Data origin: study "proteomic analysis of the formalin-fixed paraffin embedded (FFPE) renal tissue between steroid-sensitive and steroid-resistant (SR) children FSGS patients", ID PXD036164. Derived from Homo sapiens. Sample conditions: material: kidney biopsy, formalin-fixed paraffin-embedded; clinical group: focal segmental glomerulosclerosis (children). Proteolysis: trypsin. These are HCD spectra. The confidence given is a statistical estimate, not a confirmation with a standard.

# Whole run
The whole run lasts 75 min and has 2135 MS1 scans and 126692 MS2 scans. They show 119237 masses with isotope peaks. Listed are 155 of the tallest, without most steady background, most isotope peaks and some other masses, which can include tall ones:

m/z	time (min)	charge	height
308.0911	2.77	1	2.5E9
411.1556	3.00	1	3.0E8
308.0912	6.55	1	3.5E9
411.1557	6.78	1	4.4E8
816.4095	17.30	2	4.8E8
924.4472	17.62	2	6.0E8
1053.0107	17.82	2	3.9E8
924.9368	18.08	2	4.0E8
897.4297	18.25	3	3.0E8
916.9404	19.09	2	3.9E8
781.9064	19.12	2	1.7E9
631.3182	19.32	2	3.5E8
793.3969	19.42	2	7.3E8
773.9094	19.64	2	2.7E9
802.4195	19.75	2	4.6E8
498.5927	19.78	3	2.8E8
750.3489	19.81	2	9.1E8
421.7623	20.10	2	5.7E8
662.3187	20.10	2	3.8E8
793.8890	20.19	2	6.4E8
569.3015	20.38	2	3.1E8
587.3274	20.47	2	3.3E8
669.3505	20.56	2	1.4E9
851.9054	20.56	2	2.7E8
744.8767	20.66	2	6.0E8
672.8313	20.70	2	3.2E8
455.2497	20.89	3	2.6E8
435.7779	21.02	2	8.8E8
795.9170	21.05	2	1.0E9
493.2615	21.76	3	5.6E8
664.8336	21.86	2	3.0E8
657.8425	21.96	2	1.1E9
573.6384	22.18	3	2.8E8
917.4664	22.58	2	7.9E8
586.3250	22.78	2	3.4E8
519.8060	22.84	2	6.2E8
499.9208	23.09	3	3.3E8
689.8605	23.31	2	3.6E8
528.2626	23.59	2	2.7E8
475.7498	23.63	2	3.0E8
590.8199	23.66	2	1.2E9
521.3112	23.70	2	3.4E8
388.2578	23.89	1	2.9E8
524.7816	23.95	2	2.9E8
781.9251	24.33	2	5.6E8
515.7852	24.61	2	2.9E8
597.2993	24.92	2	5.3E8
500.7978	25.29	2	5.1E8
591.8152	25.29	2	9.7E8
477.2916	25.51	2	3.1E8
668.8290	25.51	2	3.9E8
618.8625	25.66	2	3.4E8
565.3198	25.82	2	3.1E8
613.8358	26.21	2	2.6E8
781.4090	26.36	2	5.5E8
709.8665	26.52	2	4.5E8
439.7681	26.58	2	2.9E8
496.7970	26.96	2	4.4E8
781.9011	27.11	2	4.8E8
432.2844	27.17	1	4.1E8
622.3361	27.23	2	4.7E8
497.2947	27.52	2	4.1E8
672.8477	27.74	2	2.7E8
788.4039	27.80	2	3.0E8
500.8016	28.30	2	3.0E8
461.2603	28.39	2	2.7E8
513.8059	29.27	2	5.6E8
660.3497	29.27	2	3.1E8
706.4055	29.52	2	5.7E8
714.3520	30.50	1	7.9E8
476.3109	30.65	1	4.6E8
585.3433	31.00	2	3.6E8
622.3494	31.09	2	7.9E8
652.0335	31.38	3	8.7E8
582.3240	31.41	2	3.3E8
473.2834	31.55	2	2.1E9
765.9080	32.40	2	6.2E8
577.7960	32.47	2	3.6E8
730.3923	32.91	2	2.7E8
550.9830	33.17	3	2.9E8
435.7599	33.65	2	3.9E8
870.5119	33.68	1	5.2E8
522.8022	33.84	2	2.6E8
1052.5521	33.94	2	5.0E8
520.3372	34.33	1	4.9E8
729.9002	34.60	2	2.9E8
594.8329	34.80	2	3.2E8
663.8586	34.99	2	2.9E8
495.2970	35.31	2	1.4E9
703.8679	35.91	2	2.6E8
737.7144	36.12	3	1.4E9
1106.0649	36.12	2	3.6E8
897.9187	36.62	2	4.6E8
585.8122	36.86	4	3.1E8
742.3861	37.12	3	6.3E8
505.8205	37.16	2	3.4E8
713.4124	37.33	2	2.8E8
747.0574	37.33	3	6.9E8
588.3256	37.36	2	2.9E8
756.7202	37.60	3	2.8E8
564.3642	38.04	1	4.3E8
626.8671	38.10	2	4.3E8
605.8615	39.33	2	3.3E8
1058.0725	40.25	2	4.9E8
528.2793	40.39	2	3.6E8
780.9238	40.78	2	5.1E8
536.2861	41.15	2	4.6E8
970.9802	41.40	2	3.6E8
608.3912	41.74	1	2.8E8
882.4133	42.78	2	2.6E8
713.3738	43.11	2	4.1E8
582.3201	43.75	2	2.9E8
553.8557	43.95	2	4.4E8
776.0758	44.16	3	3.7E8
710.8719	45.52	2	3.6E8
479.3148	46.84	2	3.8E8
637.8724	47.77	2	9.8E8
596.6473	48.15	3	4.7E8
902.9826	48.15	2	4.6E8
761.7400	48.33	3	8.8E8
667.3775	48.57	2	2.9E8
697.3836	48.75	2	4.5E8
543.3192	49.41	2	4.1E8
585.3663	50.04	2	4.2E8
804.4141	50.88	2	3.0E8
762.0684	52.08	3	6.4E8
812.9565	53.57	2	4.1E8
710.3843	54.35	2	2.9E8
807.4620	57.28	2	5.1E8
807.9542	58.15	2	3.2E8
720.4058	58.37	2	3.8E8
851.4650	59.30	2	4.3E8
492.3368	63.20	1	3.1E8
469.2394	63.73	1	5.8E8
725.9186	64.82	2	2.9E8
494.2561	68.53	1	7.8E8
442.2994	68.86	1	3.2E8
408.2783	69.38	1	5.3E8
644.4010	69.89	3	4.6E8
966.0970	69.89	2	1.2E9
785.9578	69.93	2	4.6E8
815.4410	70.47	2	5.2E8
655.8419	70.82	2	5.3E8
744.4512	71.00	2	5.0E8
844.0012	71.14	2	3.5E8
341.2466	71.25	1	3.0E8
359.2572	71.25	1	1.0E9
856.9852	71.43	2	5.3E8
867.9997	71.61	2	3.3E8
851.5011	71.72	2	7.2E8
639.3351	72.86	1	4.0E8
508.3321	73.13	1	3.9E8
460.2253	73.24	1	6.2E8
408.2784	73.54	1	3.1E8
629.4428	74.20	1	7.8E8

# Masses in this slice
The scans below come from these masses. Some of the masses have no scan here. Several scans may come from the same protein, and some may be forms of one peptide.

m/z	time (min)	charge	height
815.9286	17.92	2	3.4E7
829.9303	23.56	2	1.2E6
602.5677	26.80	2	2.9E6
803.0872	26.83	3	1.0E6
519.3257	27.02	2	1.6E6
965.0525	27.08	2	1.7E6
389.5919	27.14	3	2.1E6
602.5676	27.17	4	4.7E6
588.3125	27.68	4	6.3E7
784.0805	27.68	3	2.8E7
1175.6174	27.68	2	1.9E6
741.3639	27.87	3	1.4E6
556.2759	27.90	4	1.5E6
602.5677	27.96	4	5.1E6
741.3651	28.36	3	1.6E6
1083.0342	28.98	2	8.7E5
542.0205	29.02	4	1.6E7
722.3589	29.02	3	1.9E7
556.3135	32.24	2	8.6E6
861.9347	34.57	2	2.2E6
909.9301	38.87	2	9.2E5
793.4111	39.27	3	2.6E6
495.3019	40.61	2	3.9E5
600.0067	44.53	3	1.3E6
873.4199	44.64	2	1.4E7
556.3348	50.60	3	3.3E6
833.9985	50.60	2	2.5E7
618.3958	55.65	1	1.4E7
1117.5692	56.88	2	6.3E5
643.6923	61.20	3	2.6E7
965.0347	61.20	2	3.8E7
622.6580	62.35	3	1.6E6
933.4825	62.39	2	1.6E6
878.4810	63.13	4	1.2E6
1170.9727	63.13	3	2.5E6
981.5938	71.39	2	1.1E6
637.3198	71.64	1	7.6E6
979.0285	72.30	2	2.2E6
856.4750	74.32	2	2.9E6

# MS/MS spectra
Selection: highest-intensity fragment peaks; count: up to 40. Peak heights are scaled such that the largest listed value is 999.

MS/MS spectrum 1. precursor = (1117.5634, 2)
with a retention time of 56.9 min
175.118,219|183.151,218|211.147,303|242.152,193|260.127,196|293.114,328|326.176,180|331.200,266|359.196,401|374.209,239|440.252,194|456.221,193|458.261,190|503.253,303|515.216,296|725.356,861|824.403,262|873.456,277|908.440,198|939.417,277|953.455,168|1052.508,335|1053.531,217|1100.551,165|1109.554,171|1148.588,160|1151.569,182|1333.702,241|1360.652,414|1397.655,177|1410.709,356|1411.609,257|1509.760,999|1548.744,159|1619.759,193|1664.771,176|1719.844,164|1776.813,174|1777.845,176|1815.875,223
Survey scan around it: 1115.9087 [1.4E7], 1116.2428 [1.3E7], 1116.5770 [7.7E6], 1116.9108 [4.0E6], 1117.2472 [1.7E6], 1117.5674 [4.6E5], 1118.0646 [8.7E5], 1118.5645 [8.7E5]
Peak labels:
y4	515.216
y6	725.356
y15	1548.744
b3	260.127
b4	359.196
b5	458.261
b15	1410.709
b16	1509.760
b5-H2O	440.252
a4	331.200
PIY internal	374.209
PIYE internal	503.253
Peptide: TTGVVLDSGDGVTHAVPIYEGF (confidence 90%)
From: Alpha-centractin (ACTR1A, P61163) (or a close relative)

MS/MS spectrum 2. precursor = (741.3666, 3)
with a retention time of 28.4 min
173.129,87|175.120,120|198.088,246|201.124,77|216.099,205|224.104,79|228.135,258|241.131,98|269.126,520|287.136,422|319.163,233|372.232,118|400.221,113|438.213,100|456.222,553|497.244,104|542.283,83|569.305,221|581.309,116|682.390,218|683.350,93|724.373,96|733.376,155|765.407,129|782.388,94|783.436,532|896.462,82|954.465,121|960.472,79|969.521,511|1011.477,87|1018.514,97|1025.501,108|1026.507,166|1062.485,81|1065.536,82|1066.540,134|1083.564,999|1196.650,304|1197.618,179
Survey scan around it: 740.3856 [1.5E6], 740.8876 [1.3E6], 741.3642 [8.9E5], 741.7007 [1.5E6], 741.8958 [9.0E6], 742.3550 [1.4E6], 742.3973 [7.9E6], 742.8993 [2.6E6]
Peak labels:
y1	175.120
y5	581.309
y8	960.472
y12^2	782.388
y16^2	1011.477
b2	201.124
a2	173.129
Peptide: VTSEELH[Carbamidomethyl]YFVQNHFTSAR (confidence 35%)
From: Cytochrome b-c1 complex subunit 2, mitochondrial (UQCRC2, P22695), if the peptide is right

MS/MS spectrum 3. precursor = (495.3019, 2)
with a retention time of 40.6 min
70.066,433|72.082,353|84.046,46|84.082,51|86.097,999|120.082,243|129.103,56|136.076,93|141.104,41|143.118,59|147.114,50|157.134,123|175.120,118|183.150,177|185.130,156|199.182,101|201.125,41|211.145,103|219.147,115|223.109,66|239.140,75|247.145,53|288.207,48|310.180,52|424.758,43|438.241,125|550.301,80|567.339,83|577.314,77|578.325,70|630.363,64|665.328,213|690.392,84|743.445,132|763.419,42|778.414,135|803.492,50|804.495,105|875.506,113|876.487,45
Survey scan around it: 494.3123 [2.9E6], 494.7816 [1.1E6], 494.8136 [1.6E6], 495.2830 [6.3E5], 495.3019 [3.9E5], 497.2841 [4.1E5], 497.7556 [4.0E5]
Peak labels:
y1	175.120
y5	567.339
y8^2	424.758
b2	239.140
b3	310.180
a2	211.145
imm P	70.066
imm L/I	86.097
Peptide: [Formyl]-LPALHIAAR (confidence 35%) / VFLENVIR (confidence 5%)
More than one peptide fits the precursor and some of the fragments.
From: Ankyrin-3 (ANK3, Q12955) (or a close relative), if the peptide is right

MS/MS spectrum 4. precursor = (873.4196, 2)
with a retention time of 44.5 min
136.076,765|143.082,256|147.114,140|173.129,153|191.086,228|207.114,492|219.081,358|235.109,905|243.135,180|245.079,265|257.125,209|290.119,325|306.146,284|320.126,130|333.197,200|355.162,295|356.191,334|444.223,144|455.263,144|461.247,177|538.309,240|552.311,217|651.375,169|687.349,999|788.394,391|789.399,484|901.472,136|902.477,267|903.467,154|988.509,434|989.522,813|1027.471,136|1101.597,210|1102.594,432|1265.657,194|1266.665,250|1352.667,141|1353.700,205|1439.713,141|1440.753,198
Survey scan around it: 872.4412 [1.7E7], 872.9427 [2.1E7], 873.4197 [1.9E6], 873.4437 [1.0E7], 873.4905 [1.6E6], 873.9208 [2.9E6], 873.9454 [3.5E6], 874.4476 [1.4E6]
Peak labels:
b2	219.081
b3	290.119
b11	1027.471
y2-H2O	243.135
b14-H2O	1352.667
a2	191.086
Peptide: SMAASGNLGHTPFVDEL (confidence 60%)
From: Cytochrome b-c1 complex subunit 2, mitochondrial (UQCRC2, P22695), if the peptide is right
Probable second peptide in the scan: YAASSYLSLTPEQWK, charge 2, m/z 872.44; its peaks: y1 147.114, b2 235.109, b3 306.146, y5 687.349, y6 788.394, y7 901.472, y8 988.509, y9 1101.597

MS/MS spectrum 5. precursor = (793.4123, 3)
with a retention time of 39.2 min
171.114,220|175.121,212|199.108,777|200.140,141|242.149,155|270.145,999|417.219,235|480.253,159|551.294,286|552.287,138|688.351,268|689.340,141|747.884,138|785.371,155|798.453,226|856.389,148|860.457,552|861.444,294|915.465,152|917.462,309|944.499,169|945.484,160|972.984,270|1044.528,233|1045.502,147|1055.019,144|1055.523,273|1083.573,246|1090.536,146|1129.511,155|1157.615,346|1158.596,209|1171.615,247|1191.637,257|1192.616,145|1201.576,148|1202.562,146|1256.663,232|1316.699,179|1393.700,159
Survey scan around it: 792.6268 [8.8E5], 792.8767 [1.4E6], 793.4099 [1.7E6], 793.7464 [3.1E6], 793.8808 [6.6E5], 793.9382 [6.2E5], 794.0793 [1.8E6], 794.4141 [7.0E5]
Peak labels:
y1	175.121
y4	480.253
y5	551.294
y6	688.351
y8	915.465
y9	1044.528
y10	1157.615
y11	1256.663
y13^2	747.884
y15^2	860.457
y16^2	917.462
y18^2	1055.019
y19^2	1090.536
b2	199.108
b3	270.145
b4	417.219
y17-NH3^2	972.984
b12-H2O	1316.699
a2	171.114
a3	242.149
y18^2 iso1	1055.523
Peptide: [Formyl]-AVAFQNPQTHVIENLHAAAYR (confidence 85%)
From: Cytochrome b-c1 complex subunit 2, mitochondrial (UQCRC2, P22695)

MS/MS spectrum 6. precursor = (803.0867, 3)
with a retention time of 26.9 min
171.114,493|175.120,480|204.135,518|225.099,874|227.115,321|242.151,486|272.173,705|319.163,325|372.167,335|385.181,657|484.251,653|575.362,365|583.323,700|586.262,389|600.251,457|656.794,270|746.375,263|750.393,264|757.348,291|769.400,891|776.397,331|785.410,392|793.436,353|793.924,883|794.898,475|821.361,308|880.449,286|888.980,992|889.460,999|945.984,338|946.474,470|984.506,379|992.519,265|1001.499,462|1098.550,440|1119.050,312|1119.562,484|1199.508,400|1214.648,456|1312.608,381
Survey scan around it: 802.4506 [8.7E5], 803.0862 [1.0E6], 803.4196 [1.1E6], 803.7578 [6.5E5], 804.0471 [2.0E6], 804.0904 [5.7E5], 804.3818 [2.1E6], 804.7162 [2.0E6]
Peak labels:
y1	175.120
y16^2	945.984
b2	171.114
b3	242.151
y15-NH3^2	880.449
y17-NH3^2	1001.499
Peptide: AVAFQNPQTHVIENLH[Carbamidomethyl]AAAYR (confidence 35%)
From: Cytochrome b-c1 complex subunit 2, mitochondrial (UQCRC2, P22695), if the peptide is right

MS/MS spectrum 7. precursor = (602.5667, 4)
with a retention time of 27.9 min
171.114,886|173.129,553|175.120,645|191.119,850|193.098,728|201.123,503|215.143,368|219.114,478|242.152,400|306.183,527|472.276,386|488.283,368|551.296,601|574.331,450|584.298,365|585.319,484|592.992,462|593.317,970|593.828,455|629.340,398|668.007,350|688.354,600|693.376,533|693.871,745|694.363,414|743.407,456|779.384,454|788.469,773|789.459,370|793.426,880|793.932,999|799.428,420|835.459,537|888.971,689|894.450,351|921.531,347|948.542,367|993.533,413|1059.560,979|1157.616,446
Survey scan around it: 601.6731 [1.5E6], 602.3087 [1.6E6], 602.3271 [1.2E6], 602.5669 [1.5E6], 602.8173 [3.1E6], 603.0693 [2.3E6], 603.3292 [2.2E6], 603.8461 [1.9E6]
Peak labels:
y1	175.120
y5	551.296
y6	688.354
y10	1157.616
y15^2	888.971
b2	171.114
b3	242.152
Peptide: AVAFQNPQTH[Carbamidomethyl]VIENLHAAAYR (confidence 35%)
From: Cytochrome b-c1 complex subunit 2, mitochondrial (UQCRC2, P22695), if the peptide is right

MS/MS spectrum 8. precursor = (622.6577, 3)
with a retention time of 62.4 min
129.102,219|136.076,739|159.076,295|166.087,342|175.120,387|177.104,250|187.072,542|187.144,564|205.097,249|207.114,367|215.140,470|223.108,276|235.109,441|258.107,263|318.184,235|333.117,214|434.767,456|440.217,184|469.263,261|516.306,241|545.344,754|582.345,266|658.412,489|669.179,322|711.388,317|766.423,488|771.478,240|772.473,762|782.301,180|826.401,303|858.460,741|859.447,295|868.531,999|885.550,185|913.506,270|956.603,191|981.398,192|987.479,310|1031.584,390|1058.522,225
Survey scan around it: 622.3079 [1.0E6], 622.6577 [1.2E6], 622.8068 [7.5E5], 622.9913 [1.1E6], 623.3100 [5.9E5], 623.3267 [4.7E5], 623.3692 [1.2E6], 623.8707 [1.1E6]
Peak labels:
y1	175.120
y5	545.344
y6	658.412
y7	772.473
y8	885.550
y9	956.603
b6	782.301
b8	981.398
y8-NH3	868.531
y8-NH3^2	434.767
imm Y	136.076
Peptide: NM[Oxidation]EDYLQALNISLAVR (confidence 90%)
From: Retinol-binding protein 5 (RBP5, P82980)

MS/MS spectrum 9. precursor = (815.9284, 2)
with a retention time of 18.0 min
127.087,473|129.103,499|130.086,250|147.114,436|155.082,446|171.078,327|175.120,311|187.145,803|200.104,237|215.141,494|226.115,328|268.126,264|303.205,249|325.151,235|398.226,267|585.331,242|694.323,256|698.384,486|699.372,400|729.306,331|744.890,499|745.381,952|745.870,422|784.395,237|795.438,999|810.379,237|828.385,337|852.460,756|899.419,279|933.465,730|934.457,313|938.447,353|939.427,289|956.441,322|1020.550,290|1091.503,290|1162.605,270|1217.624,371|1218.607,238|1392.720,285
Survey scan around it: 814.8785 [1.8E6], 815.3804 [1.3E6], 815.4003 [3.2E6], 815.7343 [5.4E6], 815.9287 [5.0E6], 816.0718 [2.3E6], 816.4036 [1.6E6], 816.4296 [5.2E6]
Peak labels:
y1	147.114
y9	933.465
y12	1217.624
b2	215.141
b7	698.384
y1-H2O	129.103
y1-NH3	130.086
a2	187.145
Peptide: TIAQGNLSNTDVQAAK (confidence 90%)
From: Cytochrome b-c1 complex subunit 2, mitochondrial (UQCRC2, P22695)

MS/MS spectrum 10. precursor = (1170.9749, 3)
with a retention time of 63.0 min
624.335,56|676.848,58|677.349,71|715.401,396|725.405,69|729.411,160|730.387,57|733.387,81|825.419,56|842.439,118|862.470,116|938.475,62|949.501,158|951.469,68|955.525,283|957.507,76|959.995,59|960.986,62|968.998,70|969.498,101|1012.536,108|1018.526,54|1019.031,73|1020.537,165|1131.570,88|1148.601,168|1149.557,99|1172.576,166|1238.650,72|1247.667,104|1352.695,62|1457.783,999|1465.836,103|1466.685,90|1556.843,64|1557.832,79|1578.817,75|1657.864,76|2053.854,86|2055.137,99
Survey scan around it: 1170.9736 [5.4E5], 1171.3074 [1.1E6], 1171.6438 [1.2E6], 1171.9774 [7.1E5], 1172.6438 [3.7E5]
Peak labels:
y7	715.401
y8	862.470
y9	949.501
y10	1020.537
y11	1148.601
y12	1247.667
y12^2	624.335
y14	1457.783
y14^2	729.411
b7	842.439
b8	955.525
b9	1012.536
b11	1238.650
b13	1352.695
b13^2	676.848
b14^2	733.387
y11-NH3	1131.570
b7-NH3	825.419
b19-H2O^2	968.998
b19-NH3^2	969.498
b20-H2O^2	1018.526
b20-NH3^2	1019.031
b13^2 iso1	677.349
Peptide: IK[Methyl]QESNQIGPEGGILSSTTVPLVQASFPEGALTK (confidence 25%) / IKQE[Methyl]SNQIGPEGGILSSTTVPLVQASFPEGALTK (confidence 10%)
The peaks do not settle the modification site.
From: Ankyrin-3 (ANK3, Q12955), if the peptide is right

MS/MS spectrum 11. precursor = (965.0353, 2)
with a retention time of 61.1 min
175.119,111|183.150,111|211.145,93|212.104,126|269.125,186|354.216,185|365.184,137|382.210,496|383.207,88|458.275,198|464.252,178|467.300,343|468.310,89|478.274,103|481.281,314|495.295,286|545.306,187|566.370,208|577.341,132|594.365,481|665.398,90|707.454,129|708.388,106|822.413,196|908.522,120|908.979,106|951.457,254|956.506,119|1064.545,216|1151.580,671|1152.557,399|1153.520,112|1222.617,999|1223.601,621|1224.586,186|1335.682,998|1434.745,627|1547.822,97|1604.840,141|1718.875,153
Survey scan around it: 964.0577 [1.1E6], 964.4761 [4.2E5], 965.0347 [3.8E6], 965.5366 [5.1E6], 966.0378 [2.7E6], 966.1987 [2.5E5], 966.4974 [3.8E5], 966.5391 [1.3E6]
Peak labels:
y1	175.119
y4	458.275
y5	545.306
y7	822.413
y8	951.457
y9	1064.545
y10	1151.580
y11	1222.617
y12	1335.682
y13	1434.745
y14	1547.822
b2	211.145
b4	382.210
b5	495.295
b6	594.365
b7	707.454
b4-NH3	365.184
b5-NH3	478.274
b6-NH3	577.341
a2	183.150
a4	354.216
a5	467.300
a6	566.370
parent-NH3^2	956.506
PN internal	212.104
PNG internal	269.125
PNGLV internal	481.281
Peptide: LPNGLVIASLENYSPVSR (confidence 99%)
From: Cytochrome b-c1 complex subunit 2, mitochondrial (UQCRC2, P22695)

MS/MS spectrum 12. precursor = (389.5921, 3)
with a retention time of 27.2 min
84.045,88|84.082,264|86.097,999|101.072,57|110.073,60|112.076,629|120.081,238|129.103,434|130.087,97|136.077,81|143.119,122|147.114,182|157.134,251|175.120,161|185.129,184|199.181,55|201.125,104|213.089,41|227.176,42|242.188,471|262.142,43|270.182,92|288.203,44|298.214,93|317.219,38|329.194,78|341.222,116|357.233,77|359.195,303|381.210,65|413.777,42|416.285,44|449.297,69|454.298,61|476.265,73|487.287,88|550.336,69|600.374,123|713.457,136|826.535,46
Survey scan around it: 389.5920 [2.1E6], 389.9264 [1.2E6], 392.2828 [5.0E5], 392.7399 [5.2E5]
Peak labels:
y1	147.114
y2	262.142
y3	359.195
y4	487.287
y5	600.374
y6	713.457
y6^2	357.233
y7	826.535
y7^2	413.777
y8^2	449.297
b2	270.182
b3	341.222
b4	454.298
y1-NH3	130.087
a1	129.103
a2	242.188
IA-CO internal	157.134
IA internal	185.129
LL-CO internal	199.181
PD internal	213.089
LL internal	227.176
IAL internal	298.214
imm K-NH3	84.082
imm L/I	86.097
Peptide: K[Formyl]IALLLKPDK (confidence 85%) / [Formyl]-KIALLLKPDK (confidence 5%)
The peaks do not settle the modification site.
From: Retinol-binding protein 5 (RBP5, P82980)

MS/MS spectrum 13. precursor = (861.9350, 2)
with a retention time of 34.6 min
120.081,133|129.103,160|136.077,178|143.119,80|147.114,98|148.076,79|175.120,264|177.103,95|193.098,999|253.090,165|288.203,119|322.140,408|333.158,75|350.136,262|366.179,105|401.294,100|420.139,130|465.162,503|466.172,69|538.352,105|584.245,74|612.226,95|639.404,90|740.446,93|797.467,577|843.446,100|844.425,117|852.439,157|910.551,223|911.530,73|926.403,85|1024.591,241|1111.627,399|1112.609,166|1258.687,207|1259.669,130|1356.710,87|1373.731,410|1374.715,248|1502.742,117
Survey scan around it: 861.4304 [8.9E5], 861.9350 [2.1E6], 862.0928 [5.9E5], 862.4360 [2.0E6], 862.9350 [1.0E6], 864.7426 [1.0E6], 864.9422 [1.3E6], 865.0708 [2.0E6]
Peak labels:
y1	175.120
y2	288.203
y3	401.294
y4	538.352
y5	639.404
y6	740.446
y7	797.467
y8	910.551
y9	1024.591
y10	1111.627
y11	1258.687
y12	1373.731
y13	1502.742
b2	350.136
b3	465.162
b4	612.226
b7	926.403
y12-NH3	1356.710
a1	193.098
a2	322.140
imm F	120.081
imm Y	136.077
Peptide: [Carbamidomethyl]-YEDFSNLGTTHLLR (confidence 80%) / YE[Carbamidomethyl]DFSNLGTTHLLR (confidence 5%)
The peaks do not settle the modification site.
From: Cytochrome b-c1 complex subunit 2, mitochondrial (UQCRC2, P22695)

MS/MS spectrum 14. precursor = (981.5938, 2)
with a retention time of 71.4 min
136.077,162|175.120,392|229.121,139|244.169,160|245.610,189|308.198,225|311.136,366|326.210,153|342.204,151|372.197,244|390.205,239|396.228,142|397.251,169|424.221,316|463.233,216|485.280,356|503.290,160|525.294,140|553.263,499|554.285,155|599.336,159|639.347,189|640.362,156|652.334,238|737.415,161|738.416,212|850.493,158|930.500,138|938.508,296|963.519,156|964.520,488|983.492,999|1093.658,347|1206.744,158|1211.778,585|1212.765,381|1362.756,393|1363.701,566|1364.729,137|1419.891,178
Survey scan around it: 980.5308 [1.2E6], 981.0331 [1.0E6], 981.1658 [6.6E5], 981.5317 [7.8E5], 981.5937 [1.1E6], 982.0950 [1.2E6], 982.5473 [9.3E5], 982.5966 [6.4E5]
Peak labels:
y12	1211.778
b3	311.136
b4	424.221
b5	553.263
b6	652.334
a4	396.228
Peptide: [Gln->pyro-Glu]-QAQIEVVPSASALIIKALK (confidence 75%)
From: Large ribosomal subunit protein uL11 (RPL12, P30050), if the peptide is right

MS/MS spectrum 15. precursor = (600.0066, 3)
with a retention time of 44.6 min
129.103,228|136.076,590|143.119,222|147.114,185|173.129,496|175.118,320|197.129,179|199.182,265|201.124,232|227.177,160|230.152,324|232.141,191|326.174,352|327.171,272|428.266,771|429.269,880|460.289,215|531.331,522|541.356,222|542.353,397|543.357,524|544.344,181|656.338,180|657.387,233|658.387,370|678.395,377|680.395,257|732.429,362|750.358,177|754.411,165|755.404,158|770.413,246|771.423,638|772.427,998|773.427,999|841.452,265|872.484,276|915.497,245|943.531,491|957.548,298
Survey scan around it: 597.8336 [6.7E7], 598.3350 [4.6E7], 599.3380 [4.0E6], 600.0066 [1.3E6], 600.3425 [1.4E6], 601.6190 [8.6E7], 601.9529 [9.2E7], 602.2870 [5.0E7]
Peak labels:
y1	175.118
y4	460.289
y5	531.331
y6	678.395
y7	841.452
b2	227.177
b6	732.429
b8	957.548
a2	199.182
imm Y	136.076
Peptide: IITK[Methyl]DFPQYFAVVSR (confidence 65%) / IITKD[Methyl]FPQYFAVVSR (confidence 20%)
The peaks do not settle the modification site.
From: Ankyrin-3 (ANK3, Q12955)

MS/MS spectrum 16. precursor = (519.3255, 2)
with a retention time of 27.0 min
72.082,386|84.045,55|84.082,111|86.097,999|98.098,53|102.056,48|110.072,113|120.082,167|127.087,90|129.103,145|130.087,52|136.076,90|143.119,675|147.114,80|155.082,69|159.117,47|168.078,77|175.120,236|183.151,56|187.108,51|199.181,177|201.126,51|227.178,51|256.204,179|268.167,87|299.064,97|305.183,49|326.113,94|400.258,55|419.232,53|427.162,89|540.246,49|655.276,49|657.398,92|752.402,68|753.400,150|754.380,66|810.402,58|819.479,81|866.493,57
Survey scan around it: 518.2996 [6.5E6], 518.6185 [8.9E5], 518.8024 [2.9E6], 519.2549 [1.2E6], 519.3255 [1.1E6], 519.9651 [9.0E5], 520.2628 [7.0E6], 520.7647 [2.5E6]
Peak labels:
y1	147.114
y3	400.258
y6	657.398
b3	268.167
y1-H2O	129.103
y1-NH3	130.087
a2	143.119
imm K-NH3	84.082
imm L/I	86.097
Peptide: IGPLGLSPK[Formyl]K (confidence 35%)
From: Large ribosomal subunit protein uL11 (RPL12, P30050), if the peptide is right

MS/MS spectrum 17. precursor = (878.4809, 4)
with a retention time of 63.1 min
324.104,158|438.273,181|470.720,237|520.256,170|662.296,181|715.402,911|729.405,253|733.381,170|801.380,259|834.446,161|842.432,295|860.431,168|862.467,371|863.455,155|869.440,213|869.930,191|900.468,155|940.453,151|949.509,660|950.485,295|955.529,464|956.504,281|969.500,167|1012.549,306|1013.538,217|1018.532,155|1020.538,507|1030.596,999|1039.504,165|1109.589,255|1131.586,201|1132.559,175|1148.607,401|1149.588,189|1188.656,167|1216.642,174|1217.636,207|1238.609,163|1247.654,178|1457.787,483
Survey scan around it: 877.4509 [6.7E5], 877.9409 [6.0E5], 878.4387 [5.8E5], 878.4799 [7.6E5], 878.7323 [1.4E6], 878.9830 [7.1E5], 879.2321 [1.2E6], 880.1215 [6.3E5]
Peak labels:
y7	715.402
y8	862.467
y9	949.509
y10	1020.538
y11	1148.607
y12	1247.654
y14	1457.787
y14^2	729.405
b7	842.432
b8	955.529
b9	1012.549
b10	1109.589
b14^2	733.381
y11-NH3	1131.586
b19-NH3^2	969.500
b20-H2O^2	1018.532
PLVQ internal	438.273
Peptide: IK[Methyl]QESNQIGPEGGILSSTTVPLVQASFPEGALTK (confidence 25%) / IKQE[Methyl]SNQIGPEGGILSSTTVPLVQASFPEGALTK (confidence 10%)
The peaks do not settle the modification site.
From: Ankyrin-3 (ANK3, Q12955), if the peptide is right

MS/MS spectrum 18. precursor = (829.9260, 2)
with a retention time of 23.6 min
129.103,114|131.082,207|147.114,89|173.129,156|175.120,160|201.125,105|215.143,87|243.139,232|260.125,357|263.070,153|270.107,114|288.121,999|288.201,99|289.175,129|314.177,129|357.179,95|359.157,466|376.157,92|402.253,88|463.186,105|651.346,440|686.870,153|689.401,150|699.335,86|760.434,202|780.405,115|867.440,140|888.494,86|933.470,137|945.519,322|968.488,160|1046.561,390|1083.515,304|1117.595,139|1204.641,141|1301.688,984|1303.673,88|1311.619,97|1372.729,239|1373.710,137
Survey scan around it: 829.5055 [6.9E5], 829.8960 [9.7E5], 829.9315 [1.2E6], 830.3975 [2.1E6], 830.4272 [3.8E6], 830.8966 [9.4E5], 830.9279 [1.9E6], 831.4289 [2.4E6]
Peak labels:
y1	147.114
y9	933.470
y10	1046.561
b3	314.177
y1-H2O	129.103
y2-NH3	201.125
a2	215.143
Peptide: [Formyl]-TIAQGNLSNTDVQAAK (confidence 35%)
From: Cytochrome b-c1 complex subunit 2, mitochondrial (UQCRC2, P22695), if the peptide is right

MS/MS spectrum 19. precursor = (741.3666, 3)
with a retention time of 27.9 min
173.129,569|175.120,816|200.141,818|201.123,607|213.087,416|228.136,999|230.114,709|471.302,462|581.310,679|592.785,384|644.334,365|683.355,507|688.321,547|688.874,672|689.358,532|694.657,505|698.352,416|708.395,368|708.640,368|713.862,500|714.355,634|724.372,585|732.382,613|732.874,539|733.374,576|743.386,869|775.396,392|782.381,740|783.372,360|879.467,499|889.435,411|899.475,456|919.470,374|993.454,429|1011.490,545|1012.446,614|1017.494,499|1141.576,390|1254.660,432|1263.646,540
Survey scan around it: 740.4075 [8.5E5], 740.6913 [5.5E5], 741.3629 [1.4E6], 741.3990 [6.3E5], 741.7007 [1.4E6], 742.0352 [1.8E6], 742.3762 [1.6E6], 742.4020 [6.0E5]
Peak labels:
y1	175.120
y5	581.310
y6	775.396
y7	889.435
y8	1017.494
y10	1263.646
y11^2	713.862
y12^2	782.381
y16^2	1011.490
b2	201.123
a2	173.129
Peptide: VTSEELHYFVQNH[Carbamidomethyl]FTSAR (confidence 40%)
From: Cytochrome b-c1 complex subunit 2, mitochondrial (UQCRC2, P22695), if the peptide is right

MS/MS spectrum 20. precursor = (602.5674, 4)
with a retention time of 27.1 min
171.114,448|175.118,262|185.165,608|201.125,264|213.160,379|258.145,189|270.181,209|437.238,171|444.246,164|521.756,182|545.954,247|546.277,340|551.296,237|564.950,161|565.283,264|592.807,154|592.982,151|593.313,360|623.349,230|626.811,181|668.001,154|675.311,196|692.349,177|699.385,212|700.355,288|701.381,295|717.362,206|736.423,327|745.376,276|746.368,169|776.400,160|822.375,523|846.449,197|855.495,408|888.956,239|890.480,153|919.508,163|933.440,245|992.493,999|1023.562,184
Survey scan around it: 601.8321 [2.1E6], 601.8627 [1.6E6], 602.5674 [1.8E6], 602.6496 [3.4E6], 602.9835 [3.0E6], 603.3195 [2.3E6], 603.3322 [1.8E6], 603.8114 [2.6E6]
Peak labels:
y1	175.118
y5	551.296
y6	745.376
y13^2	776.400
y15^2	888.956
y15^3	592.982
y19^3	746.368
b2	171.114
y12-NH3^2	717.362
Peptide: AVAFQNPQTHVIENLH[Carbamidomethyl]AAAYR (confidence 40%)
From: Cytochrome b-c1 complex subunit 2, mitochondrial (UQCRC2, P22695), if the peptide is right

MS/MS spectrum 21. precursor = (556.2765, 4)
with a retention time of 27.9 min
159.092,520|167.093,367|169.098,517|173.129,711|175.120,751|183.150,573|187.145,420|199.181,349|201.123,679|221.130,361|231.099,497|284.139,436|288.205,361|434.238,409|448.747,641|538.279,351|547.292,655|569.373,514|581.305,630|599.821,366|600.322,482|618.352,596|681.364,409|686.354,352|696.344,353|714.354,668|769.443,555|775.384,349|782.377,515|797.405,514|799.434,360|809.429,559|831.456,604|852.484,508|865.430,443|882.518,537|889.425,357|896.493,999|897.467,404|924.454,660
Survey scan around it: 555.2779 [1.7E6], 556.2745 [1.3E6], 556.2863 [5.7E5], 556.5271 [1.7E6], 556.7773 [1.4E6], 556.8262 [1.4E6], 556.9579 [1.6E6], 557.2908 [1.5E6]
Peak labels:
y1	175.120
y4	434.238
y5	581.305
y6	775.384
y7	889.425
y12^2	782.377
b2	201.123
a2	173.129
Peptide: VTSEELHYFVQNH[Carbamidomethyl]FTSAR (confidence 40%)
From: Cytochrome b-c1 complex subunit 2, mitochondrial (UQCRC2, P22695), if the peptide is right

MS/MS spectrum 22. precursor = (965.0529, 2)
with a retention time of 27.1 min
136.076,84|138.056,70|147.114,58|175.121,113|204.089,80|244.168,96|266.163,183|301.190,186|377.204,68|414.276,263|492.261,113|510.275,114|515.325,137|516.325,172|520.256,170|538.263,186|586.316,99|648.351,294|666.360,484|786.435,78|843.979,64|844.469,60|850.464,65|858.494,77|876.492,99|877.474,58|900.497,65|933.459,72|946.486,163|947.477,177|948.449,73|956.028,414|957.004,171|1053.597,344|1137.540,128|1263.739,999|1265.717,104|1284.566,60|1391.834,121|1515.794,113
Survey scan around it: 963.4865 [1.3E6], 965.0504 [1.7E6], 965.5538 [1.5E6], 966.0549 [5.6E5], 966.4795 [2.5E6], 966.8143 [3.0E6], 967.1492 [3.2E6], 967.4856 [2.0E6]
Peak labels:
y1	147.114
y2	244.168
y3	301.190
y4	414.276
y6	586.316
y8	786.435
y11	1053.597
y13	1263.739
y14	1391.834
y17^2	843.979
b5	538.263
b6	666.360
b8	876.492
b15	1515.794
b5-H2O	520.256
b6-H2O	648.351
b8-H2O	858.494
parent-H2O^2	956.028
HK internal	266.163
Peptide: EIGTHKPLPGITVGDIGPK (confidence 99%)
From: Peroxisomal acyl-coenzyme A oxidase 1 (ACOX1, Q15067)

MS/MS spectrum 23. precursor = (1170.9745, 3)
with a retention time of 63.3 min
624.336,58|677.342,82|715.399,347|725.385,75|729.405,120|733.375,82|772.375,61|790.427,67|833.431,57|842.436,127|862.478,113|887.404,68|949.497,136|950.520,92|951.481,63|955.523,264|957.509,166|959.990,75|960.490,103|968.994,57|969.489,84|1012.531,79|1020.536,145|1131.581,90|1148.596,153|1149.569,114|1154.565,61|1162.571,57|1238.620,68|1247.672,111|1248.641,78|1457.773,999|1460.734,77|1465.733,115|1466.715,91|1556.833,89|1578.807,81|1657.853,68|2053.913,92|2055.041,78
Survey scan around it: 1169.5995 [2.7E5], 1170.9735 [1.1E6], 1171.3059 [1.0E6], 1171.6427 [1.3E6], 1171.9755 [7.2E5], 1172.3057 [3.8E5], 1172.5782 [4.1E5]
Peak labels:
y7	715.399
y8	862.478
y9	949.497
y10	1020.536
y11	1148.596
y12	1247.672
y12^2	624.336
y14^2	729.405
b7	842.436
b8	955.523
b9	1012.531
b11	1238.620
b14^2	733.375
b16^2	833.431
y11-NH3	1131.581
b19-H2O^2	968.994
b19-NH3^2	969.489
Peptide: IK[Methyl]QESNQIGPEGGILSSTTVPLVQASFPEGALTK (confidence 25%) / IKQE[Methyl]SNQIGPEGGILSSTTVPLVQASFPEGALTK (confidence 10%)
The peaks do not settle the modification site.
From: Ankyrin-3 (ANK3, Q12955), if the peptide is right

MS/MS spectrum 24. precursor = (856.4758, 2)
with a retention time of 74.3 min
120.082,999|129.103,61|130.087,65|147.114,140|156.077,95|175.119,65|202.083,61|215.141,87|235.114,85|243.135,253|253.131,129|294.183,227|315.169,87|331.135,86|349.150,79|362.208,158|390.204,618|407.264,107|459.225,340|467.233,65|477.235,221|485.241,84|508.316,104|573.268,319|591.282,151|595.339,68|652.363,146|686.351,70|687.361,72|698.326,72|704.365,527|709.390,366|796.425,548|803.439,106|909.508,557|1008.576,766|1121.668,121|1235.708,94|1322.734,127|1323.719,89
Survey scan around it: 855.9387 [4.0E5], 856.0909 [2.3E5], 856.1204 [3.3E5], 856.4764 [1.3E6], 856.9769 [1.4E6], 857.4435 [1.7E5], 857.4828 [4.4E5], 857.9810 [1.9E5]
Peak labels:
y1	147.114
y2	294.183
y3	407.264
y4	508.316
y5	595.339
y6	652.363
y7	709.390
y8	796.425
y9	909.508
y10	1008.576
y11	1121.668
y12	1235.708
y13	1322.734
b2	243.135
b3	390.204
b4	477.235
b5	591.282
b6	704.365
b7	803.439
y1-H2O	129.103
y1-NH3	130.087
b4-H2O	459.225
b5-H2O	573.268
b6-H2O	686.351
a2	215.141
a3	362.208
SN internal	202.083
SNI internal	315.169
FSN internal	349.150
imm F	120.082
Peptide: [Formyl]-TLFSNIVLSGGSTLFK (confidence 90%)
From: Alpha-centractin (ACTR1A, P61163)

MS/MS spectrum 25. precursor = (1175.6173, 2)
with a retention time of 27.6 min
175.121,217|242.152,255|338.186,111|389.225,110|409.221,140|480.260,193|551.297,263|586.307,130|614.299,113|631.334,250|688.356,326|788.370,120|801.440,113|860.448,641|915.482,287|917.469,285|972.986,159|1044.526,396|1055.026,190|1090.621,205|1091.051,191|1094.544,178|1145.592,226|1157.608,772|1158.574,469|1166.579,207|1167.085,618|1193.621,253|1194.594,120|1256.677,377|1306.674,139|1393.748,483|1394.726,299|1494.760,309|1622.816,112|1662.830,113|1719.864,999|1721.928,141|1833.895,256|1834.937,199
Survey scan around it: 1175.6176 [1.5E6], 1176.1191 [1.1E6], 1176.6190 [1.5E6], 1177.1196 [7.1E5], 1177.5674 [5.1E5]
Compared with scan 5, this peptide measures about 28.00 Da lighter. The peaks in common include that scan's y6, y8, y9, y10, y11, y15^2, y16^2 and y18^2. Moved by the same mass: that scan's b3 to 242.152, b4 to 389.225.
Peak labels:
y1	175.121
y2	338.186
y3	409.221
y4	480.260
y5	551.297
y6	688.356
y7	801.440
y8	915.482
y9	1044.526
y10	1157.608
y11	1256.677
y12	1393.748
y13	1494.760
y14	1622.816
y15	1719.864
y15^2	860.448
y16^2	917.469
y18^2	1055.026
b3	242.152
b4	389.225
b10	1094.544
b11	1193.621
b12	1306.674
b15	1662.830
y17-NH3^2	972.986
b6-NH3	614.299
parent-H2O^2	1166.579
parent-NH3^2	1167.085
Peptide: AVAFQNPQTHVIENLHAAAYR (confidence 99%)
From: Cytochrome b-c1 complex subunit 2, mitochondrial (UQCRC2, P22695)

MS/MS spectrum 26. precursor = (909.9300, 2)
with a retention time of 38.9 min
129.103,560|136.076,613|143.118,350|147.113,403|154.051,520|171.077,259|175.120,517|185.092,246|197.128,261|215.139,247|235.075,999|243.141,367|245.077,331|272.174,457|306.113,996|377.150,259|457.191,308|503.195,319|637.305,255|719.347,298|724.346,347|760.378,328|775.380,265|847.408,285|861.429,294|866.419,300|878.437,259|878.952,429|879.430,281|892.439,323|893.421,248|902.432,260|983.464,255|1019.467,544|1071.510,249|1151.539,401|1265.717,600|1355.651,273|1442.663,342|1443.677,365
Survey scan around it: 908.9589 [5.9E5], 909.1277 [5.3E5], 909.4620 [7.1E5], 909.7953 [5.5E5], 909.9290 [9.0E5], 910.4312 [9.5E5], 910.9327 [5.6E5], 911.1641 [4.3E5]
Peak labels:
y6	719.347
y9	1071.510
y12	1355.651
y13	1442.663
y16^2	866.419
b2	235.075
b3	306.113
b4	377.150
b14	1443.677
b2-CH4SO	171.077
b6-H2O	503.195
Peptide: SM[Oxidation]AASGNLGH[Carbamidomethyl]TPFVDEL (confidence 65%)
From: Cytochrome b-c1 complex subunit 2, mitochondrial (UQCRC2, P22695), if the peptide is right

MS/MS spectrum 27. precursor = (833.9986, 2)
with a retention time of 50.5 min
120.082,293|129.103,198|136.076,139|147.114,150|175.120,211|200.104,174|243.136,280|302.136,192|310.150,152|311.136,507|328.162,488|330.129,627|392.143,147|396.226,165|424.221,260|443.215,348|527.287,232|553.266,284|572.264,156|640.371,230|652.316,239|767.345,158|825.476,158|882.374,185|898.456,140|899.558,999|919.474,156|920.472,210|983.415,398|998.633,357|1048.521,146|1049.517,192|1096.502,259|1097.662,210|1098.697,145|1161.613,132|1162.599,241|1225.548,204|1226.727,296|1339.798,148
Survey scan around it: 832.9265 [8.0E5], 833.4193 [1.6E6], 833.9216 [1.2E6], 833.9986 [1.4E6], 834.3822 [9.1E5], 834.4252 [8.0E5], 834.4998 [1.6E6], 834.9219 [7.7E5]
Peak labels:
y1	147.114
y9	899.558
y10	998.633
y12	1226.727
y13	1339.798
b2	200.104
b3	328.162
y1-H2O	129.103
b3-H2O	310.150
b3-NH3	311.136
b4-NH3	424.221
b5-NH3	553.266
parent-NH3^2	825.476
PSASAL internal	527.287
Peptide: QAQIEVVPSASALIIK (confidence 90%)
From: Large ribosomal subunit protein uL11 (RPL12, P30050)

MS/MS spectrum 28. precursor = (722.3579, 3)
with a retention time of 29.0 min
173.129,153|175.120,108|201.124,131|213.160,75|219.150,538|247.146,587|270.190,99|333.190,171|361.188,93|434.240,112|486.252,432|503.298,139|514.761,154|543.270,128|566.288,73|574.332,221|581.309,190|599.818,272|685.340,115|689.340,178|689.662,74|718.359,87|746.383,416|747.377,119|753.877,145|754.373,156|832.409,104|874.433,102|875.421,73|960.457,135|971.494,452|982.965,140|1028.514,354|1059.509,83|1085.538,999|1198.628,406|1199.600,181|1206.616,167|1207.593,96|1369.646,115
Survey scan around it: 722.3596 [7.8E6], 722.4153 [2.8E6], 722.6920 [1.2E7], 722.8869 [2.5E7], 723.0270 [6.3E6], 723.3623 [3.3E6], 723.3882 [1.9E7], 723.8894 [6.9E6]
Peak labels:
y1	175.120
y3	333.190
y4	434.240
y5	581.309
y6	718.359
y7	832.409
y8	960.457
y10	1206.616
y11^2	685.340
y12^2	753.877
y16^2	982.965
b2	201.124
a2	173.129
y12^2 iso1	754.373
Peptide: VTSEELHYFVQNHFTSAR (confidence 99%)
From: Cytochrome b-c1 complex subunit 2, mitochondrial (UQCRC2, P22695)

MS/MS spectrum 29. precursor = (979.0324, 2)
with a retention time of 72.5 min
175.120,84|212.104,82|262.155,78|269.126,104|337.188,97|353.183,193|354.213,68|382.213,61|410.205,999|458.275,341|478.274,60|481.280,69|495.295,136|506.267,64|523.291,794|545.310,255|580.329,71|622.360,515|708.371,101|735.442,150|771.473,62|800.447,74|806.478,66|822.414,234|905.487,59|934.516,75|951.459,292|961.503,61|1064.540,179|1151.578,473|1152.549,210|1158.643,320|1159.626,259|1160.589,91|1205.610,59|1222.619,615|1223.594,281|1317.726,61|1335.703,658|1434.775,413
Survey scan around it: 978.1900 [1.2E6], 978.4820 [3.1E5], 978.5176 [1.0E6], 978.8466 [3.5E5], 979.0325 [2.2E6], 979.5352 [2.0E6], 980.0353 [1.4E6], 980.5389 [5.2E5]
Against scan 11, the neutral mass is about 27.99 Da heavier. Shared peaks include that scan's y5, y7, y8, y9, y10, y11, y12 and y13. Shifted by that mass: scan 11's b4 to 410.205, b5 to 523.291, b6 to 622.360, b7 to 735.442.
Peak labels:
y1	175.120
y2	262.155
y4	458.275
y5	545.310
y6	708.371
y7	822.414
y8	951.459
y9	1064.540
y10	1151.578
y11	1222.619
y12	1335.703
y13	1434.775
b3	353.183
b4	410.205
b5	523.291
b6	622.360
b7	735.442
b8	806.478
b5-NH3	506.267
a4	382.213
a5	495.295
PN internal	212.104
PNG internal	269.126
PNGLV internal	481.280
Peptide: [Formyl]-LPNGLVIASLENYSPVSR (confidence 90%)
From: Cytochrome b-c1 complex subunit 2, mitochondrial (UQCRC2, P22695)

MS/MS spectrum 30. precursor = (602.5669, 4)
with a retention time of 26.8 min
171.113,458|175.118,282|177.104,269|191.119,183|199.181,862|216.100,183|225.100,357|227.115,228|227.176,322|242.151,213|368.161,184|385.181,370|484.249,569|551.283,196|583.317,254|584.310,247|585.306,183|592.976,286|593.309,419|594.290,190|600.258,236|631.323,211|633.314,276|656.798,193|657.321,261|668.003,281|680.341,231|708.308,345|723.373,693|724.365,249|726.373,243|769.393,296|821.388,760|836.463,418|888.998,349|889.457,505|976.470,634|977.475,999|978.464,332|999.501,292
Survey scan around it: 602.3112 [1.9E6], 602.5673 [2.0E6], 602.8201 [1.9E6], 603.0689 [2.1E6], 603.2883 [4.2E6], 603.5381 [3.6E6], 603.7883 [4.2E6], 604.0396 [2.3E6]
Peak labels:
y1	175.118
y5	551.283
y12^3	484.249
y15^3	592.976
b2	171.113
b3	242.151
b6	631.323
y15^3 iso1	593.309
Peptide: AVAFQNPQTHVIENLH[Carbamidomethyl]AAAYR (confidence 15%) / AVAFQNPQTH[Carbamidomethyl]VIENLHAAAYR (confidence 10%)
The peaks do not settle the modification site.
From: Cytochrome b-c1 complex subunit 2, mitochondrial (UQCRC2, P22695), if the peptide is right

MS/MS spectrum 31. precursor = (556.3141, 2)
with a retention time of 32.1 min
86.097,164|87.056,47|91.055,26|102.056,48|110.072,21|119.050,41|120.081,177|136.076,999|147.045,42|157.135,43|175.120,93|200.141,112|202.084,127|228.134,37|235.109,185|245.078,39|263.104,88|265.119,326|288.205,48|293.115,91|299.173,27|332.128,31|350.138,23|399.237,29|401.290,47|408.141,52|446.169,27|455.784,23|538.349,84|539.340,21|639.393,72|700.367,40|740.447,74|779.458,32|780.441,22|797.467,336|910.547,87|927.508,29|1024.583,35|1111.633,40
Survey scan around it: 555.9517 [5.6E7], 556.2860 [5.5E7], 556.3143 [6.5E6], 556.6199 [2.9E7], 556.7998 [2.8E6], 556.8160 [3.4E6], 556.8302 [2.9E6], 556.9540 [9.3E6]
Peak labels:
y1	175.120
y2	288.205
y3	401.290
y4	538.349
y5	639.393
y6	740.447
y7	797.467
y7^2	399.237
y8	910.547
y8^2	455.784
y9	1024.583
b2	202.084
y7-H2O	779.458
y7-NH3	780.441
parent	1111.633
imm L/I	86.097
imm N	87.056
imm H	110.072
Peptide: SNLGTTHLLR (confidence 90%)
From: Cytochrome b-c1 complex subunit 2, mitochondrial (UQCRC2, P22695)

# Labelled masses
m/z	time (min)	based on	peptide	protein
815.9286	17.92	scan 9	TIAQGNLSNTDVQAAK	UQCRC2
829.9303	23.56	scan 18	[Formyl]-TIAQGNLSNTDVQAAK (only a guess)	UQCRC2, if the peptide is right
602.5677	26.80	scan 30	AVAFQNPQTHVIENLH[Carbamidomethyl]AAAYR (only a guess)	UQCRC2, if the peptide is right
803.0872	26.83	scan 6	AVAFQNPQTHVIENLH[Carbamidomethyl]AAAYR (only a guess)	UQCRC2, if the peptide is right
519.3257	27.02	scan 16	IGPLGLSPK[Formyl]K (only a guess)	RPL12, if the peptide is right
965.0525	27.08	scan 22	EIGTHKPLPGITVGDIGPK	ACOX1
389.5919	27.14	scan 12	K[Formyl]IALLLKPDK (site uncertain)	RBP5
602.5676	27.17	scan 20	AVAFQNPQTHVIENLH[Carbamidomethyl]AAAYR (only a guess)	UQCRC2, if the peptide is right
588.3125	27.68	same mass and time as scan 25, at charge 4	AVAFQNPQTHVIENLHAAAYR	UQCRC2
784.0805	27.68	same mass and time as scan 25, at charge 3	AVAFQNPQTHVIENLHAAAYR	UQCRC2
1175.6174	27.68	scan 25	AVAFQNPQTHVIENLHAAAYR	UQCRC2
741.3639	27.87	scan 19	VTSEELHYFVQNH[Carbamidomethyl]FTSAR (only a guess)	UQCRC2, if the peptide is right
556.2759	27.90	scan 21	VTSEELHYFVQNH[Carbamidomethyl]FTSAR (only a guess)	UQCRC2, if the peptide is right
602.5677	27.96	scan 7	AVAFQNPQTH[Carbamidomethyl]VIENLHAAAYR (only a guess)	UQCRC2, if the peptide is right
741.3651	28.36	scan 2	VTSEELH[Carbamidomethyl]YFVQNHFTSAR (only a guess)	UQCRC2, if the peptide is right
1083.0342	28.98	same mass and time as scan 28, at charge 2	VTSEELHYFVQNHFTSAR	UQCRC2
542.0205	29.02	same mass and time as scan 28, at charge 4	VTSEELHYFVQNHFTSAR	UQCRC2
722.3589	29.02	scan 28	VTSEELHYFVQNHFTSAR	UQCRC2
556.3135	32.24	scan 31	SNLGTTHLLR	UQCRC2
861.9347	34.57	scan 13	[Carbamidomethyl]-YEDFSNLGTTHLLR (site uncertain)	UQCRC2
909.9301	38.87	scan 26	SM[Oxidation]AASGNLGH[Carbamidomethyl]TPFVDEL (uncertain)	UQCRC2, if the peptide is right
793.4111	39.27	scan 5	[Formyl]-AVAFQNPQTHVIENLHAAAYR	UQCRC2
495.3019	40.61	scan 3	[Formyl]-LPALHIAAR (only a guess)	ANK3 (or a close relative), if the peptide is right
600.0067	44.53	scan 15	IITK[Methyl]DFPQYFAVVSR (site uncertain)	ANK3
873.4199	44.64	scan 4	SMAASGNLGHTPFVDEL (uncertain)	UQCRC2, if the peptide is right
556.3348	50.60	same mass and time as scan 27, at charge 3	QAQIEVVPSASALIIK	RPL12
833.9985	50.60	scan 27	QAQIEVVPSASALIIK	RPL12
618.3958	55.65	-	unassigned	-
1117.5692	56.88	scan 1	TTGVVLDSGDGVTHAVPIYEGF	ACTR1A (or a close relative)
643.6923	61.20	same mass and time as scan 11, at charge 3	LPNGLVIASLENYSPVSR	UQCRC2
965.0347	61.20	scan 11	LPNGLVIASLENYSPVSR	UQCRC2
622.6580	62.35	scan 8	NM[Oxidation]EDYLQALNISLAVR	RBP5
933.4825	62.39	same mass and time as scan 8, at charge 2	NM[Oxidation]EDYLQALNISLAVR	RBP5
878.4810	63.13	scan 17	IK[Methyl]QESNQIGPEGGILSSTTVPLVQASFPEGALTK (only a guess)	ANK3, if the peptide is right
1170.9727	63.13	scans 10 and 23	IK[Methyl]QESNQIGPEGGILSSTTVPLVQASFPEGALTK (only a guess)	ANK3, if the peptide is right
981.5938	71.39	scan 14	[Gln->pyro-Glu]-QAQIEVVPSASALIIKALK (uncertain)	RPL12, if the peptide is right
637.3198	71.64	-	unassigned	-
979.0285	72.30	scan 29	[Formyl]-LPNGLVIASLENYSPVSR	UQCRC2
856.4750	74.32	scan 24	[Formyl]-TLFSNIVLSGGSTLFK	ACTR1A

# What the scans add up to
- Scans 1 and 24: 2 peptides of Alpha-centractin (ACTR1A, P61163). These scans cover residues 153-174 and 293-308 of its 376 residues. 1 of the peptides could also come from a close relative.
- Scans 5, 9, 11, 13, 25, 28, 29 and 31: 6 peptides of Cytochrome b-c1 complex subunit 2, mitochondrial (UQCRC2, P22695). These scans cover residues 43-60, 71-84, 163-183, 200-217 and 360-375 of its 453 residues. Scans 2, 4, 6, 7, 18, 19, 20, 21, 26 and 30 may belong here too.
- Scans 8 and 12: 2 peptides of Retinol-binding protein 5 (RBP5, P82980). These scans cover residues 16-41 of its 135 residues.